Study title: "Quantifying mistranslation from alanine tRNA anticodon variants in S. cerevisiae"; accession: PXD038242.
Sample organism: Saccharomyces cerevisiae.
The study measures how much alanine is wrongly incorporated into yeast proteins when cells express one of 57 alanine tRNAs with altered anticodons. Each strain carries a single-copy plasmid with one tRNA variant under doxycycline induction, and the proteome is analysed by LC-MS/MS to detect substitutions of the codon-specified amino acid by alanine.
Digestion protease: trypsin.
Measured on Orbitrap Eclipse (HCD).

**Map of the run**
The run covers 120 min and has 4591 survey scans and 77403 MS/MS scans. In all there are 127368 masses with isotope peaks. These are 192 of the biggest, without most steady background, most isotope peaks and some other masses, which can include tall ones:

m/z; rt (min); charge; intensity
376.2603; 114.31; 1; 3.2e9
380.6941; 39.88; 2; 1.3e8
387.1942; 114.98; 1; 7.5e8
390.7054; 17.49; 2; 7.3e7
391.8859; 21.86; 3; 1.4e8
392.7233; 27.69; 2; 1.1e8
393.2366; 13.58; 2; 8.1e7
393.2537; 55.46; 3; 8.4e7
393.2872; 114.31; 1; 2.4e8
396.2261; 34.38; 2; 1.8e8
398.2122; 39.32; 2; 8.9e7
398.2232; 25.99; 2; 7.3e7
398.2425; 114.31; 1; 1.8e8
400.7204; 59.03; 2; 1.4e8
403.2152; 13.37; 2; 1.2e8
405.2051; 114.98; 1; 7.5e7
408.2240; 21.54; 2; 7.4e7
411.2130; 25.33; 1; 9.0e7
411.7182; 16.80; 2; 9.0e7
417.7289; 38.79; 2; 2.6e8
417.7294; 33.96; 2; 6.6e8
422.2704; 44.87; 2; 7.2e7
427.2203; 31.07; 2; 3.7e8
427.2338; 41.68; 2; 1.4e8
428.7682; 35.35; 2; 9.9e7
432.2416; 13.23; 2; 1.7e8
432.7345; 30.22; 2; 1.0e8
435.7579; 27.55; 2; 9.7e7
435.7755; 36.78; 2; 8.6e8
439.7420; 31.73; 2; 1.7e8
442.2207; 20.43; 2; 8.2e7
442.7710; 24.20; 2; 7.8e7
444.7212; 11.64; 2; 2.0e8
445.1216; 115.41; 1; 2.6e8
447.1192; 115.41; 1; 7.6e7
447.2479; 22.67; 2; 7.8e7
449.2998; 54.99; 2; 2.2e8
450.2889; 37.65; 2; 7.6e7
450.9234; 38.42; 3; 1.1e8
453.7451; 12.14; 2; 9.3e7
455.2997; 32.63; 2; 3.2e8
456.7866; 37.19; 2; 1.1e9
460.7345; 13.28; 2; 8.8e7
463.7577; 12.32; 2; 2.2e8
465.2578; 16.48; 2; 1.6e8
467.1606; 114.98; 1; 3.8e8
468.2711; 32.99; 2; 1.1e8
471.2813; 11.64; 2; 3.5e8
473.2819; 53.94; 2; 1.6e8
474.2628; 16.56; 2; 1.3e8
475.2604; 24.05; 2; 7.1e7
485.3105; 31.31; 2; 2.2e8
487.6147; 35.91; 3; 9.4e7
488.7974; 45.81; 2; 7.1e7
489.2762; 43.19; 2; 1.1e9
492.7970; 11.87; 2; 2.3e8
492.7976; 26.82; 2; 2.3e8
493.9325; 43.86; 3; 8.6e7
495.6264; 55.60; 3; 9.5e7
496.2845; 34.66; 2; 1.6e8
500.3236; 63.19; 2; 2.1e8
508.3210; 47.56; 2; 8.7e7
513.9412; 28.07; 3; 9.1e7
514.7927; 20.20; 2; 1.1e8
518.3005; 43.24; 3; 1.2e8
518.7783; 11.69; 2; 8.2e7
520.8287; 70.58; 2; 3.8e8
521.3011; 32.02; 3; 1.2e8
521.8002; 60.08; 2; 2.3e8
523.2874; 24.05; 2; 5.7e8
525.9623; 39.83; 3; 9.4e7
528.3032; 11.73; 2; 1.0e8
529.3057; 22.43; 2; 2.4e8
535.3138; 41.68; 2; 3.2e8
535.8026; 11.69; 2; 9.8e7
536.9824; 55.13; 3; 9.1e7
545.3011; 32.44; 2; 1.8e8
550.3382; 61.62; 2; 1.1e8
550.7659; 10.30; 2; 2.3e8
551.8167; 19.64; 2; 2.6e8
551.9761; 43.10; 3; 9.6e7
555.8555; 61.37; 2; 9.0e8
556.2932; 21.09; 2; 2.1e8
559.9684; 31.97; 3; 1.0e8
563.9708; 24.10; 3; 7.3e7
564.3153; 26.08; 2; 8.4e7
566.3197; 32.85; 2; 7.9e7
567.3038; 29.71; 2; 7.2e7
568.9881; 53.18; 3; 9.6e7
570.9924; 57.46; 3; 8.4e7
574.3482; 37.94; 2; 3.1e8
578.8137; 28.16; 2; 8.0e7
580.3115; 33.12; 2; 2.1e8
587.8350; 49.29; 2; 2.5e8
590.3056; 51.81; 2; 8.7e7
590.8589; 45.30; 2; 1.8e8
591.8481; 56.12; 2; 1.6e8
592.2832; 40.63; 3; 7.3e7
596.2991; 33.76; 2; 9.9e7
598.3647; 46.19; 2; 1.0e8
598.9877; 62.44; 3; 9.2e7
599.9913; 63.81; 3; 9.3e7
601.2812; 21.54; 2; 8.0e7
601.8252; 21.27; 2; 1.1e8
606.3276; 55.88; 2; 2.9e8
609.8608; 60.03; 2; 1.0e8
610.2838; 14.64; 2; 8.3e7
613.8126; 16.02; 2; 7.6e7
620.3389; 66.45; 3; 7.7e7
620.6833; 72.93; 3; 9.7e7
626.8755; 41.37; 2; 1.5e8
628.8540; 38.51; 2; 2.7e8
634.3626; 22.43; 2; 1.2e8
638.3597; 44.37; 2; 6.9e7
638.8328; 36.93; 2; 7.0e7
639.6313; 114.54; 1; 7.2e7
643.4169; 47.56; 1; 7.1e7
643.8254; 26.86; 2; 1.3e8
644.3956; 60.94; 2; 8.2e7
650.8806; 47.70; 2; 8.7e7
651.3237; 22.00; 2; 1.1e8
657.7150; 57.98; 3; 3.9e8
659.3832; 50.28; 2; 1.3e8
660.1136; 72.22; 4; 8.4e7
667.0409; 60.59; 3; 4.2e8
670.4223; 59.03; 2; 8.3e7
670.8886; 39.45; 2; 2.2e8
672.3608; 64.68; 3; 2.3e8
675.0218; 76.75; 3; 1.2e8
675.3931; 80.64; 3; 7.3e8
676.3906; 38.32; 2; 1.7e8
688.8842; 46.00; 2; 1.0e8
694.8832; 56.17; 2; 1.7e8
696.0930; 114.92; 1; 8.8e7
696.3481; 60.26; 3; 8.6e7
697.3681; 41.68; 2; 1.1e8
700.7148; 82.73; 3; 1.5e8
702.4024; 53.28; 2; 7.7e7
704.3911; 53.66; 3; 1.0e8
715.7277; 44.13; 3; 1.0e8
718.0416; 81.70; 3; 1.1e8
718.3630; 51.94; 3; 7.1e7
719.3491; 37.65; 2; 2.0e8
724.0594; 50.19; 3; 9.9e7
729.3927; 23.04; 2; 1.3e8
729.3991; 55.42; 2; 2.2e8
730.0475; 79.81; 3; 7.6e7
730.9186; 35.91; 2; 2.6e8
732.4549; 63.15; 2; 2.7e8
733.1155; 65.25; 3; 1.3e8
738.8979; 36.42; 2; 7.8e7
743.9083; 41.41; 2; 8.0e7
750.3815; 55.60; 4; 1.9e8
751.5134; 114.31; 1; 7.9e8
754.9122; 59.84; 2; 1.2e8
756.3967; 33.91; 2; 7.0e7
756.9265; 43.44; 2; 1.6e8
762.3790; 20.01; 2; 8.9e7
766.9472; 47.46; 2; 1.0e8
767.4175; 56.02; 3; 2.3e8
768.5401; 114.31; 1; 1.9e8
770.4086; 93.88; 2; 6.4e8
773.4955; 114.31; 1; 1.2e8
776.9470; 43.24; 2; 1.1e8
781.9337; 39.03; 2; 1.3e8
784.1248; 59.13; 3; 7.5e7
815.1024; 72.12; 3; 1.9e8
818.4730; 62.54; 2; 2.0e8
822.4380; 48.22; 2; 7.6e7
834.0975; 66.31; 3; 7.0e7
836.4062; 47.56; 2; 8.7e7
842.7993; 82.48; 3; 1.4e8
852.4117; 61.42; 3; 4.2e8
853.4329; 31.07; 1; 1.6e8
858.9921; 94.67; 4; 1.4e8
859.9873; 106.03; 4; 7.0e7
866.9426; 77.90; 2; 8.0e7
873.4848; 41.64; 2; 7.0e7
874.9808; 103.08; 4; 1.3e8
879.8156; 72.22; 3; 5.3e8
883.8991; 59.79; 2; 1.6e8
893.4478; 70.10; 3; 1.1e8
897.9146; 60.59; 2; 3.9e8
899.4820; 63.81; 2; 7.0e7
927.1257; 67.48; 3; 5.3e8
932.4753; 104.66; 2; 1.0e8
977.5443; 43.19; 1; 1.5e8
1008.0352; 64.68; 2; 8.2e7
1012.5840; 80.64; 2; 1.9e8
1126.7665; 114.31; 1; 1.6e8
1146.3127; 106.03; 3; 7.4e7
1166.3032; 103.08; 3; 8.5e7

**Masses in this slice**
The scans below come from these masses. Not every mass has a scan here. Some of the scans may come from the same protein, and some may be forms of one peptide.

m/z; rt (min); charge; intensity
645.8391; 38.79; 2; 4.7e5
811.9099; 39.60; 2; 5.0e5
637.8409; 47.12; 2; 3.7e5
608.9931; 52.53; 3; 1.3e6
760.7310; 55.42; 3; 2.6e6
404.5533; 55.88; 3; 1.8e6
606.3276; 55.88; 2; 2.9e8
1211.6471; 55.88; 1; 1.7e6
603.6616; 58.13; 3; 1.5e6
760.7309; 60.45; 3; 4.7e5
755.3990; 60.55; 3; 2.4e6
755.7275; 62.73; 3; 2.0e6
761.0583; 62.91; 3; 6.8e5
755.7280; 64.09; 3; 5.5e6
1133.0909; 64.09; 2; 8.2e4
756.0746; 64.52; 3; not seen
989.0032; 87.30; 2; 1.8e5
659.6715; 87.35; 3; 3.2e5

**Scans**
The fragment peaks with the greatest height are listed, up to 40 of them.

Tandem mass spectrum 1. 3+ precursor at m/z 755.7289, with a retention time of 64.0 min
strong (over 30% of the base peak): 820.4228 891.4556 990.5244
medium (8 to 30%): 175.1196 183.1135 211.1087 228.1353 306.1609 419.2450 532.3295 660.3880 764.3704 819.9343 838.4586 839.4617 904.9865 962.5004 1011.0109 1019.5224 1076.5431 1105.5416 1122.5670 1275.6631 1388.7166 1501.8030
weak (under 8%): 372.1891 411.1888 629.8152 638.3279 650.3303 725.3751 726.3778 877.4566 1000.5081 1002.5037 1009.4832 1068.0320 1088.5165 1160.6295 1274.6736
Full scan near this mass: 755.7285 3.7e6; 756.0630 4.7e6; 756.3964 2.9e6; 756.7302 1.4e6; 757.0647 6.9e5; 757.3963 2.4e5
Matches:
1. LNNNGIHINNK(+43.01)VAC(+57.02)QLIMR	0.85
Source protein: Transposon Ty1-JR1 Gag-Pol polyprotein (TY1B-JR1, P47098) (or a close relative)
Interpreted peaks: 175.12: y1, 306.16: y2, 419.25: y3, 532.33: y4, 660.39: y5, 820.42: y6, 891.46: y7, 962.50: y16²⁺, 1019.52: y17²⁺, 1076.54: y18²⁺, 228.14: b2, 990.52: b9, 1275.66: b11, 638.33: b11²⁺, 1011.01: y17-NH3²⁺, 1068.03: y18-NH3²⁺, 211.11: b2-NH3, 629.82: b11-NH3²⁺

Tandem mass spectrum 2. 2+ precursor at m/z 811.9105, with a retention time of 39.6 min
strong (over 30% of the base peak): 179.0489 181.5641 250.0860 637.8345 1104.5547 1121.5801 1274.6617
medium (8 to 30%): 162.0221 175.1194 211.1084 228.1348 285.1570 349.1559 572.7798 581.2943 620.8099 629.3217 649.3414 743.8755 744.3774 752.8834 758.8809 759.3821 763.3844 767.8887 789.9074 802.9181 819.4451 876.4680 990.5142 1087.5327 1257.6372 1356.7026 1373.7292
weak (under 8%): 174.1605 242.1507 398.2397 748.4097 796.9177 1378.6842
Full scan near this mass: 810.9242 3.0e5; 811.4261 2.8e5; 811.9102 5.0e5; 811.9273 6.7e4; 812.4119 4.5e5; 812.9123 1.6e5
Matches:
1. LNNNGIHINNK(+42.01)VAC(+57.02)	0.99
Source protein: Transposon Ty1-JR1 Gag-Pol polyprotein (TY1B-JR1, P47098) (or a close relative)
Interpreted peaks: 179.05: y1, 250.09: y2, 349.16: y3, 228.13: b2, 763.38: b7, 876.47: b8, 990.51: b9, 1104.55: b10, 1274.66: b11, 637.83: b11²⁺, 1373.73: b12, 211.11: b2-NH3, 1087.53: b10-NH3, 1257.64: b11-NH3, 629.32: b11-NH3²⁺, 1356.70: b12-NH3, 285.16: int NK(+42.01)

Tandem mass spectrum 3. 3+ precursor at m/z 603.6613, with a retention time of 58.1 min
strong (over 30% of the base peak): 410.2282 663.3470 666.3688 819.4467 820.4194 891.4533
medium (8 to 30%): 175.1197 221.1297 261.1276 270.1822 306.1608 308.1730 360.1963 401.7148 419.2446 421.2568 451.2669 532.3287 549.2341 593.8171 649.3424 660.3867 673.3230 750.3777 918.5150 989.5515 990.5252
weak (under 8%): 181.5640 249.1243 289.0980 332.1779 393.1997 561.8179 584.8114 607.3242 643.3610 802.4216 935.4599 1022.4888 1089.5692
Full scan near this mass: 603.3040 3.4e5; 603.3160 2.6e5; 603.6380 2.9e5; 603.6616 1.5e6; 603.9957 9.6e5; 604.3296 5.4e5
Against scan 1, the neutral mass is about 456.20 Da lighter. Recurring here: scan 1's y1, y2, y3, y4, y5, y6 and y7. Moved by the same mass, divided by the ion's charge: that scan's b11 to 819.45 (b7 here), b11²⁺ to 410.23 (b7²⁺ here).
Matches:
1. GIHINNK(+42.01)VAC(+57.02)QLIMR	0.99
Source protein: Transposon Ty1-JR1 Gag-Pol polyprotein (TY1B-JR1, P47098) (or a close relative)
Interpreted peaks: 175.12: y1, 306.16: y2, 419.24: y3, 532.33: y4, 660.39: y5, 820.42: y6, 891.45: y7, 990.53: y8, 308.17: b3, 421.26: b4, 649.34: b6, 819.45: b7, 410.23: b7²⁺, 918.52: b8, 989.55: b9, 643.36: y5-NH3, 802.42: b7-NH3, 401.71: b7-NH3²⁺, 270.18: int K(+42.01)V, 289.10: int C(+57.02)Q

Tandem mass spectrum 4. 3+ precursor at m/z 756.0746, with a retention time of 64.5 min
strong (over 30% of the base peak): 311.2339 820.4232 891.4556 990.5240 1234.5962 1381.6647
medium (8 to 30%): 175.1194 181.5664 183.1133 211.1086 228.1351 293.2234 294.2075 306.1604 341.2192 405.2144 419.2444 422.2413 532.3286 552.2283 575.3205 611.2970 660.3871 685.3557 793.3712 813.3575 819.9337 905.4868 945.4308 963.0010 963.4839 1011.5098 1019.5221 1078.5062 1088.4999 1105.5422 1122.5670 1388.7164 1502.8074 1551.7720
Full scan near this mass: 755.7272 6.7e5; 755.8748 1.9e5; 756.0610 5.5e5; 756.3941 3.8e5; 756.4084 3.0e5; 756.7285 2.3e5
Matches:
1. LNNN(+0.98)GIHINNK(+42.01)VAC(+57.02)QLIMR with an M+1 precursor	0.75
2. LNN(+0.98)NGIHINNK(+42.01)VAC(+57.02)QLIMR with an M+1 precursor	0.15
Source protein: Transposon Ty1-JR1 Gag-Pol polyprotein (TY1B-JR1, P47098) (or a close relative)
Interpreted peaks (top candidate): 175.12: y1, 306.16: y2, 419.24: y3, 532.33: y4, 660.39: y5, 820.42: y6, 891.46: y7, 990.52: y8, 1388.72: y11, 819.93: y13²⁺, 1019.52: y17²⁺, 228.14: b2, 1105.54: b10, 211.11: b2-NH3, 341.22: int K(+42.01)VA

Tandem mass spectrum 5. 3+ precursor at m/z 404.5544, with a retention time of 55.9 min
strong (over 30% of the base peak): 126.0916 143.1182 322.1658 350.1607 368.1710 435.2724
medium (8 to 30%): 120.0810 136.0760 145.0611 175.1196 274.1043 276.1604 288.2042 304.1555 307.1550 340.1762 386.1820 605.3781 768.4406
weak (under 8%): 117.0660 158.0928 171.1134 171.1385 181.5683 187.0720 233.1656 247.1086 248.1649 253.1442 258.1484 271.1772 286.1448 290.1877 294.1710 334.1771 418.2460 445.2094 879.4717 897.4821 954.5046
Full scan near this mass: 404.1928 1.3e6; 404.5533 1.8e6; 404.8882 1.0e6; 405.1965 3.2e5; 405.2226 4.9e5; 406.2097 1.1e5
Matches:
1. GLSGEYK(+42.01)FLR	0.99
Source protein: Transposon Ty1-JR1 Gag-Pol polyprotein (TY1B-JR1, P47098) (or a close relative)
Interpreted peaks: 175.12: y1, 288.20: y2, 435.27: y3, 605.38: y4, 768.44: y5, 897.48: y6, 954.50: y7, 171.11: b2, 258.15: b3, 158.09: y1-NH3, 271.18: y2-NH3, 418.25: y3-NH3, 879.47: y6-H2O, 143.12: a2, 274.10: int SGE, 120.08: Imm-F, 126.09: Imm-K(ac)-NH3, 136.08: Imm-Y

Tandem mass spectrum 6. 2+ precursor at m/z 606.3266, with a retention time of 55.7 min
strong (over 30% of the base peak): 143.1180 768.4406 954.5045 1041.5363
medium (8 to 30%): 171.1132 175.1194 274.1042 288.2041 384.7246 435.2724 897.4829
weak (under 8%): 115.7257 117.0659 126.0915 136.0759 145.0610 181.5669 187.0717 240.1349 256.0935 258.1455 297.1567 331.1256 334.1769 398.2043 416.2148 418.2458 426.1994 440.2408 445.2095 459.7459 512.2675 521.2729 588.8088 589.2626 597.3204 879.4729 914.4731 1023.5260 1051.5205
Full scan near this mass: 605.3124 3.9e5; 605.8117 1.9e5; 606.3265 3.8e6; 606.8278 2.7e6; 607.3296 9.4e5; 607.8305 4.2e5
The same neutral mass as scan 5, at another charge and at about the same time. Shared peaks include scan 5's b2, b3, y1, y2, y3, y5, y6 and y7.
Matches:
1. GLSGEYK(+42.01)FLR	0.99
Source protein: Transposon Ty1-JR1 Gag-Pol polyprotein (TY1B-JR1, P47098) (or a close relative)
Interpreted peaks: 175.12: y1, 288.20: y2, 435.27: y3, 768.44: y5, 384.72: y5²⁺, 897.48: y6, 954.50: y7, 1041.54: y8, 521.27: y8²⁺, 171.11: b2, 258.15: b3, 418.25: y3-NH3, 879.47: y6-H2O, 440.24: y6-H2O²⁺, 1023.53: y8-H2O, 512.27: y8-H2O²⁺, 240.13: b3-H2O, 297.16: b4-H2O, 426.20: b5-H2O, 589.26: b6-H2O, 143.12: a2, 597.32: prec-H2O²⁺, 117.07: int SG-CO, 145.06: int SG, 187.07: int GE, 256.09: int SGE-H2O, 274.10: int SGE, 334.18: int YK(+42.01), 126.09: Imm-K(ac)-NH3, 136.08: Imm-Y

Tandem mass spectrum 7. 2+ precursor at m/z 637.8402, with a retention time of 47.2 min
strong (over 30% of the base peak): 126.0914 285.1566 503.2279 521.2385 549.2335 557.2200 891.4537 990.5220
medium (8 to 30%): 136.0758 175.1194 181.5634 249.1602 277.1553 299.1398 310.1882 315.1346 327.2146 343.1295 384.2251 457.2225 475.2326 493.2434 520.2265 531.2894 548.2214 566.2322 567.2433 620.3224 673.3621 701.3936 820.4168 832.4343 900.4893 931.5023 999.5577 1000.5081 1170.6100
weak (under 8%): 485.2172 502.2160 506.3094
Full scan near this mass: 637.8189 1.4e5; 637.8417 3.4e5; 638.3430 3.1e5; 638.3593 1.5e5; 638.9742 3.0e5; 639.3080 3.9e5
Relative to scan 3, this peptide measures about 534.30 Da lighter. Shared peaks include scan 3's y1, y6, y7 and y8. Moved by the same mass: that scan's b7 to 285.16 (b2 here), b8 to 384.23 (b3 here).
Matches:
1. NK(+42.01)VAC(+57.02)QLIMR	0.65
Source protein: Transposon Ty1-JR1 Gag-Pol polyprotein (TY1B-JR1, P47098) (or a close relative), if the peptide is right
Interpreted peaks: 175.12: y1, 820.42: y6, 891.45: y7, 990.52: y8, 285.16: b2, 384.23: b3, 126.09: Imm-K(ac)-NH3

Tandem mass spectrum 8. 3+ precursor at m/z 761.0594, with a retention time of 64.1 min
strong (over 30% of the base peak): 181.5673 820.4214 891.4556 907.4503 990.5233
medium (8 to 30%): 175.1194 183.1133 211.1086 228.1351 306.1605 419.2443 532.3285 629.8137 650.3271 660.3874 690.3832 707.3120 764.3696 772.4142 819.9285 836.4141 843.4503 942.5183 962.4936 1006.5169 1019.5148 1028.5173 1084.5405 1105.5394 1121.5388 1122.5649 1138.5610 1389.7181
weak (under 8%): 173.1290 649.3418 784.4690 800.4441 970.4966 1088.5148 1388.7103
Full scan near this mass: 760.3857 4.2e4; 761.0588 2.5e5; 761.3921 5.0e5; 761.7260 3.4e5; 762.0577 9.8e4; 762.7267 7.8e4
Matches:
1. LNNNGIH(+15.99)INNK(+43.01)VAC(+57.02)QLIMR	0.40
Source protein: Transposon Ty1-JR1 Gag-Pol polyprotein (TY1B-JR1, P47098) (or a close relative), if the peptide is right
Interpreted peaks: 175.12: y1, 306.16: y2, 419.24: y3, 532.33: y4, 660.39: y5, 820.42: y6, 891.46: y7, 990.52: y8, 1389.72: y11, 970.50: y16²⁺, 1084.54: y18²⁺, 228.14: b2, 1006.52: b9, 211.11: b2-NH3

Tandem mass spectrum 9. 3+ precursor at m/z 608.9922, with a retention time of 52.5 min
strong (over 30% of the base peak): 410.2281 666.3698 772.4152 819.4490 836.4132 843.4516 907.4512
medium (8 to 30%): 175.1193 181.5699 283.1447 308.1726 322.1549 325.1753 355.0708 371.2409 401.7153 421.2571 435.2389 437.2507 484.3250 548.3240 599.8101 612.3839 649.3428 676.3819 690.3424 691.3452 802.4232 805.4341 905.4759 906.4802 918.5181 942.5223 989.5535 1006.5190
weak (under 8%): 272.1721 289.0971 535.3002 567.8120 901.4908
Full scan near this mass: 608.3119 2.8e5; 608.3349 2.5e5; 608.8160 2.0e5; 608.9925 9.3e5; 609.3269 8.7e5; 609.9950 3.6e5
Compared with scan 3, this peptide measures about 15.99 Da heavier. The peaks in common include that scan's b3, b4, b6, b7, b7²⁺, b8, b9 and y1. Moved by the same mass: scan 3's y2 to 322.15, y3 to 435.24, y4 to 548.32, y5 to 676.38, y6 to 836.41.
Matches:
1. GIHINNK(+42.01)VAC(+57.02)QLIM(+15.99)R	0.99
Source protein: Transposon Ty1-JR1 Gag-Pol polyprotein (TY1B-JR1, P47098) (or a close relative)
Interpreted peaks: 175.12: y1, 322.15: y2, 435.24: y3, 548.32: y4, 676.38: y5, 836.41: y6, 907.45: y7, 1006.52: y8, 308.17: b3, 421.26: b4, 535.30: b5, 649.34: b6, 325.18: b6²⁺, 819.45: b7, 410.23: b7²⁺, 918.52: b8, 989.55: b9, 371.24: y3-CH4SO, 484.33: y4-CH4SO, 612.38: y5-CH4SO, 772.42: y6-CH4SO, 843.45: y7-CH4SO, 942.52: y8-CH4SO, 802.42: b7-NH3, 401.72: b7-NH3²⁺, 901.49: b8-NH3, 289.10: int C(+57.02)Q

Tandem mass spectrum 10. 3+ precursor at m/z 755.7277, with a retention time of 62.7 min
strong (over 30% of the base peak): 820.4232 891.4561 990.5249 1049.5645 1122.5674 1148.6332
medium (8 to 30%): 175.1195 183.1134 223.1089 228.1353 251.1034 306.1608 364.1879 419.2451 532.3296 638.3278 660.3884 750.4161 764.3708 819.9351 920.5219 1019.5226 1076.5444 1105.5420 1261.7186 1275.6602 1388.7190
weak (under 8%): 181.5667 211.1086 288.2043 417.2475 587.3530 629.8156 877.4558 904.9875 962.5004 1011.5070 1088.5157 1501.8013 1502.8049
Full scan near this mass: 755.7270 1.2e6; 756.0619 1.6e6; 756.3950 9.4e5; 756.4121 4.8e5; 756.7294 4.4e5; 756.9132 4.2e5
Same precursor as scan 1. Shared peaks include that scan's y3, y4, y5, y6, y7, y16²⁺, y17²⁺ and y18²⁺.
Matches:
1. LNNNGIHINNK(+43.01)VAC(+57.02)QLIMR	0.85
Source protein: Transposon Ty1-JR1 Gag-Pol polyprotein (TY1B-JR1, P47098) (or a close relative)
Interpreted peaks: 175.12: y1, 306.16: y2, 419.25: y3, 532.33: y4, 660.39: y5, 820.42: y6, 891.46: y7, 1502.80: y12, 962.50: y16²⁺, 1019.52: y17²⁺, 1076.54: y18²⁺, 228.14: b2, 990.52: b9, 1275.66: b11, 638.33: b11²⁺, 211.11: b2-NH3, 629.82: b11-NH3²⁺

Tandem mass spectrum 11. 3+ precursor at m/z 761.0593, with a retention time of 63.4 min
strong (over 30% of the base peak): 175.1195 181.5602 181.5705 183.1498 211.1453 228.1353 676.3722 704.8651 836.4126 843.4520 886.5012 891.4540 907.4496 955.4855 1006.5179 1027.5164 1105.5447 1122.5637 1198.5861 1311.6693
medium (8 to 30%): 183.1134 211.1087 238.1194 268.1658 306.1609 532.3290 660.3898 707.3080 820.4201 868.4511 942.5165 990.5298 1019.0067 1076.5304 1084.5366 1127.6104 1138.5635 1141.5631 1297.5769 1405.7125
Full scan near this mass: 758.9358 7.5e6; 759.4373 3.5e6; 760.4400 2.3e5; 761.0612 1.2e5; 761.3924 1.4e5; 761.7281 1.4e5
Relative to scan 1, this peptide measures about 15.99 Da heavier. Recurring here: scan 1's b2, b9 and y1. Shifted by that mass, divided by the ion's charge: that scan's y5 to 676.37, y6 to 836.41, y7 to 907.45, y17²⁺ to 1027.52, y18²⁺ to 1084.54.
Matches:
1. LNNNGIHINNK(+43.01)VAC(+57.02)QLIM(+15.99)R	0.80
2. LNNNGIH(+15.99)INNK(+43.01)VAC(+57.02)QLIMR	0.05
The doubt is over which residue is modified.
Source protein: Transposon Ty1-JR1 Gag-Pol polyprotein (TY1B-JR1, P47098) (or a close relative)
Interpreted peaks (top candidate): 175.12: y1, 676.37: y5, 836.41: y6, 907.45: y7, 1006.52: y8, 1405.71: y11, 1027.52: y17²⁺, 1084.54: y18²⁺, 228.14: b2, 990.53: b9, 843.45: y7-CH4SO, 942.52: y8-CH4SO, 1019.01: y17-NH3²⁺, 211.11: b2-NH3

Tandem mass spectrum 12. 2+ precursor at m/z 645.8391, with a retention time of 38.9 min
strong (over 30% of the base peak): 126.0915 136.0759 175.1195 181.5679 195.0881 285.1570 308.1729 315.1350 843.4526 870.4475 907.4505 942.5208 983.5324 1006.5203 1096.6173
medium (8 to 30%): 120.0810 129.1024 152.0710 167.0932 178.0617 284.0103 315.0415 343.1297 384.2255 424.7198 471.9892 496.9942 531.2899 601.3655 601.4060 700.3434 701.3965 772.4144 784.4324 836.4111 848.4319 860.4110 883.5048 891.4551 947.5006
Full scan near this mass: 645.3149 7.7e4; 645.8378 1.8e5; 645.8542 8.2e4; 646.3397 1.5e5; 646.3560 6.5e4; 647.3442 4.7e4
Against scan 9, the neutral mass is about 534.29 Da lighter. Shared peaks include that scan's y1, y6, y7 and y8. Shifted by that mass: that scan's b7 to 285.16 (b2 here), b8 to 384.23 (b3 here).
Matches:
1. NK(+42.01)VAC(+57.02)QLIM(+15.99)R	0.70
Source protein: Transposon Ty1-JR1 Gag-Pol polyprotein (TY1B-JR1, P47098) (or a close relative), if the peptide is right
Interpreted peaks: 175.12: y1, 836.41: y6, 907.45: y7, 1006.52: y8, 285.16: b2, 384.23: b3, 772.41: y6-CH4SO, 843.45: y7-CH4SO, 942.52: y8-CH4SO, 126.09: Imm-K(ac)-NH3

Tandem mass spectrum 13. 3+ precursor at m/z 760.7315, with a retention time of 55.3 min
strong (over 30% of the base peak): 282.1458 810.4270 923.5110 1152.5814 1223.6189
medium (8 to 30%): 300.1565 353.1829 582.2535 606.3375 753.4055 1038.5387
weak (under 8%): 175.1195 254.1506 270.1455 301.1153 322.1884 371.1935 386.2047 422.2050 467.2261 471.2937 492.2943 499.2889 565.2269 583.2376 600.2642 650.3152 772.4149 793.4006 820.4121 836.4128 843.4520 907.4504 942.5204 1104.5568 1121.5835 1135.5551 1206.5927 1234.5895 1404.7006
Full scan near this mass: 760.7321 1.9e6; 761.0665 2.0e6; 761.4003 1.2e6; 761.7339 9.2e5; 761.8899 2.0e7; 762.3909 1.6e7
Against scan 9, the neutral mass is about 455.22 Da heavier. The peaks in common include that scan's y1, y6 and y7. Moved by the same mass: that scan's b6 to 1104.56 (b10 here).
Matches:
1. LNNNGIHINNK(+42.01)VAC(+57.02)QLIM(+15.99)R	0.65
2. (+42.01)-LNNNGIHINNKVAC(+57.02)QLIM(+15.99)R	0.25
The doubt is over which residue is modified.
Source protein: Transposon Ty1-JR1 Gag-Pol polyprotein (TY1B-JR1, P47098) (or a close relative)
Interpreted peaks (top candidate): 175.12: y1, 836.41: y6, 907.45: y7, 1404.70: y11, 1104.56: b10, 772.41: y6-CH4SO, 843.45: y7-CH4SO, 942.52: y8-CH4SO

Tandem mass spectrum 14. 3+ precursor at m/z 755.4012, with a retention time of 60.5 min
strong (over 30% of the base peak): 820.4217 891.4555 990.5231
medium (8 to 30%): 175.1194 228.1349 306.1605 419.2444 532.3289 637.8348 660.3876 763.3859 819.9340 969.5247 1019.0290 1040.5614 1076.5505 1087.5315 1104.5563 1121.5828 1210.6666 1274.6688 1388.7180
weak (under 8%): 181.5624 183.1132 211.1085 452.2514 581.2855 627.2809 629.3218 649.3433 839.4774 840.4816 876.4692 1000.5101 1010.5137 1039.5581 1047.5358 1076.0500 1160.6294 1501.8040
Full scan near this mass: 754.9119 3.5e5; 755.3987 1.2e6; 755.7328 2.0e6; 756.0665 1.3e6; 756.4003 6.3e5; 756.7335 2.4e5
Compared with scan 3, this peptide measures about 455.22 Da heavier. Recurring here: scan 3's y1, y2, y3, y4, y5, y6 and y7. Moved by the same mass, divided by the ion's charge: that scan's b3 to 763.39 (b7 here), b4 to 876.47 (b8 here), b6 to 1104.56 (b10 here), b7 to 1274.67 (b11 here), b7²⁺ to 637.83 (b11²⁺ here).
Matches:
1. LNNNGIHINNK(+42.01)VAC(+57.02)QLIMR	0.99
Source protein: Transposon Ty1-JR1 Gag-Pol polyprotein (TY1B-JR1, P47098) (or a close relative)
Interpreted peaks: 175.12: y1, 306.16: y2, 419.24: y3, 532.33: y4, 660.39: y5, 820.42: y6, 891.46: y7, 1160.63: y9, 1388.72: y11, 1501.80: y12, 819.93: y13²⁺, 1019.03: y17²⁺, 1076.05: y18²⁺, 228.13: b2, 763.39: b7, 876.47: b8, 990.52: b9, 1104.56: b10, 1274.67: b11, 637.83: b11²⁺, 1010.51: y17-NH3²⁺, 211.11: b2-NH3, 1087.53: b10-NH3, 629.32: b11-NH3²⁺, 1076.55: y18²⁺+i

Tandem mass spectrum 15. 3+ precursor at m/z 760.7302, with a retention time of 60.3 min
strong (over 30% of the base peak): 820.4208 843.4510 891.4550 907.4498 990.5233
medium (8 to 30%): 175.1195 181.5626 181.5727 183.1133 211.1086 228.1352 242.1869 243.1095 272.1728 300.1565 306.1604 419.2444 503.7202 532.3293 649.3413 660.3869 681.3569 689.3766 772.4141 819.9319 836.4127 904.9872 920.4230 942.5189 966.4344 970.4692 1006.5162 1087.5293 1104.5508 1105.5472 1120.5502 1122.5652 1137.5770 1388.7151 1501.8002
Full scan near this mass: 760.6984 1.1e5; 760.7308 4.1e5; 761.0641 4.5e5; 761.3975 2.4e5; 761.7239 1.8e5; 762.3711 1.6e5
Relative to scan 14, this peptide measures about 15.99 Da heavier. Recurring here: scan 14's y2, y3, y4, y5, y6, y7, y11 and y12. Shifted by that mass: scan 14's b9 to 1006.52, b10 to 1120.55.
Matches:
1. LNNNGIH(+15.99)INNK(+42.01)VAC(+57.02)QLIMR	0.99
Source protein: Transposon Ty1-JR1 Gag-Pol polyprotein (TY1B-JR1, P47098) (or a close relative)
Interpreted peaks: 175.12: y1, 306.16: y2, 419.24: y3, 532.33: y4, 660.39: y5, 820.42: y6, 891.46: y7, 990.52: y8, 1388.72: y11, 1501.80: y12, 228.14: b2, 1006.52: b9, 1120.55: b10, 211.11: b2-NH3

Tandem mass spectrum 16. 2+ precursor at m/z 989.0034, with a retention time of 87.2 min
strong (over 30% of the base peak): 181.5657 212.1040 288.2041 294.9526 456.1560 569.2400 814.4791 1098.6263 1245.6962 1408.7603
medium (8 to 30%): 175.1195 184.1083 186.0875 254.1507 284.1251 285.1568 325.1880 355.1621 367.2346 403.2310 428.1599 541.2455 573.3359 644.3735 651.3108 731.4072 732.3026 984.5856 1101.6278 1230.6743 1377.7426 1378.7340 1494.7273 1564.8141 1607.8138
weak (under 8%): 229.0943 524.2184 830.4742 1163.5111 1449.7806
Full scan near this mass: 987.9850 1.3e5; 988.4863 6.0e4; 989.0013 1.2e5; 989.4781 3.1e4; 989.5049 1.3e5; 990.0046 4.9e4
Matches:
1. GSTPADAFETK(+42.01)VTNIIDR	0.90
Source protein: Transposon Ty1-JR1 Gag-Pol polyprotein (TY1B-JR1, P47098) (or a close relative)
Interpreted peaks: 175.12: y1, 403.23: y3, 731.41: y6, 830.47: y7, 1101.63: y9, 1230.67: y10, 1377.74: y11, 1378.73: y11+i

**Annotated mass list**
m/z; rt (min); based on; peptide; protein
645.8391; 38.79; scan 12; NK(+42.01)VAC(+57.02)QLIM(+15.99)R (uncertain); TY1B-JR1 (or a close relative), if the peptide is right
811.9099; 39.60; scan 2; LNNNGIHINNK(+42.01)VAC(+57.02); TY1B-JR1 (or a close relative)
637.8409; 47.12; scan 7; NK(+42.01)VAC(+57.02)QLIMR (uncertain); TY1B-JR1 (or a close relative), if the peptide is right
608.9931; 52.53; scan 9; GIHINNK(+42.01)VAC(+57.02)QLIM(+15.99)R; TY1B-JR1 (or a close relative)
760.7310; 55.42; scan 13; LNNNGIHINNK(+42.01)VAC(+57.02)QLIM(+15.99)R (site uncertain); TY1B-JR1 (or a close relative)
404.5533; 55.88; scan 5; GLSGEYK(+42.01)FLR; TY1B-JR1 (or a close relative)
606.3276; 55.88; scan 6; GLSGEYK(+42.01)FLR; TY1B-JR1 (or a close relative)
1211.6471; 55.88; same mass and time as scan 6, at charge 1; GLSGEYK(+42.01)FLR; TY1B-JR1 (or a close relative)
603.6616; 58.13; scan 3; GIHINNK(+42.01)VAC(+57.02)QLIMR; TY1B-JR1 (or a close relative)
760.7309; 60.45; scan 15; LNNNGIH(+15.99)INNK(+42.01)VAC(+57.02)QLIMR; TY1B-JR1 (or a close relative)
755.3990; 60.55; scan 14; LNNNGIHINNK(+42.01)VAC(+57.02)QLIMR; TY1B-JR1 (or a close relative)
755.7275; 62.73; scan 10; LNNNGIHINNK(+43.01)VAC(+57.02)QLIMR; TY1B-JR1 (or a close relative)
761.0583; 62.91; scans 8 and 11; LNNNGIHINNK(+43.01)VAC(+57.02)QLIM(+15.99)R (site uncertain); TY1B-JR1 (or a close relative)
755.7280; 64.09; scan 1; LNNNGIHINNK(+43.01)VAC(+57.02)QLIMR; TY1B-JR1 (or a close relative)
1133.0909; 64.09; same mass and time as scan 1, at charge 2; LNNNGIHINNK(+43.01)VAC(+57.02)QLIMR; TY1B-JR1 (or a close relative)
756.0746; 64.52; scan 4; LNNN(+0.98)GIHINNK(+42.01)VAC(+57.02)QLIMR with an M+1 precursor (uncertain); TY1B-JR1 (or a close relative)
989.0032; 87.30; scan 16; GSTPADAFETK(+42.01)VTNIIDR; TY1B-JR1 (or a close relative)
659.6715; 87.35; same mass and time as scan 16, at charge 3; GSTPADAFETK(+42.01)VTNIIDR; TY1B-JR1 (or a close relative)

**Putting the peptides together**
- Scans 1, 2, 3, 4, 5, 6, 9, 10, 11, 13, 14, 15 and 16: 5 peptides of Transposon Ty1-JR1 Gag-Pol polyprotein (TY1B-JR1, P47098). These scans cover residues 279-325 of its 1755 residues. Each could also come from a close relative. Scans 7, 8 and 12 may belong here too.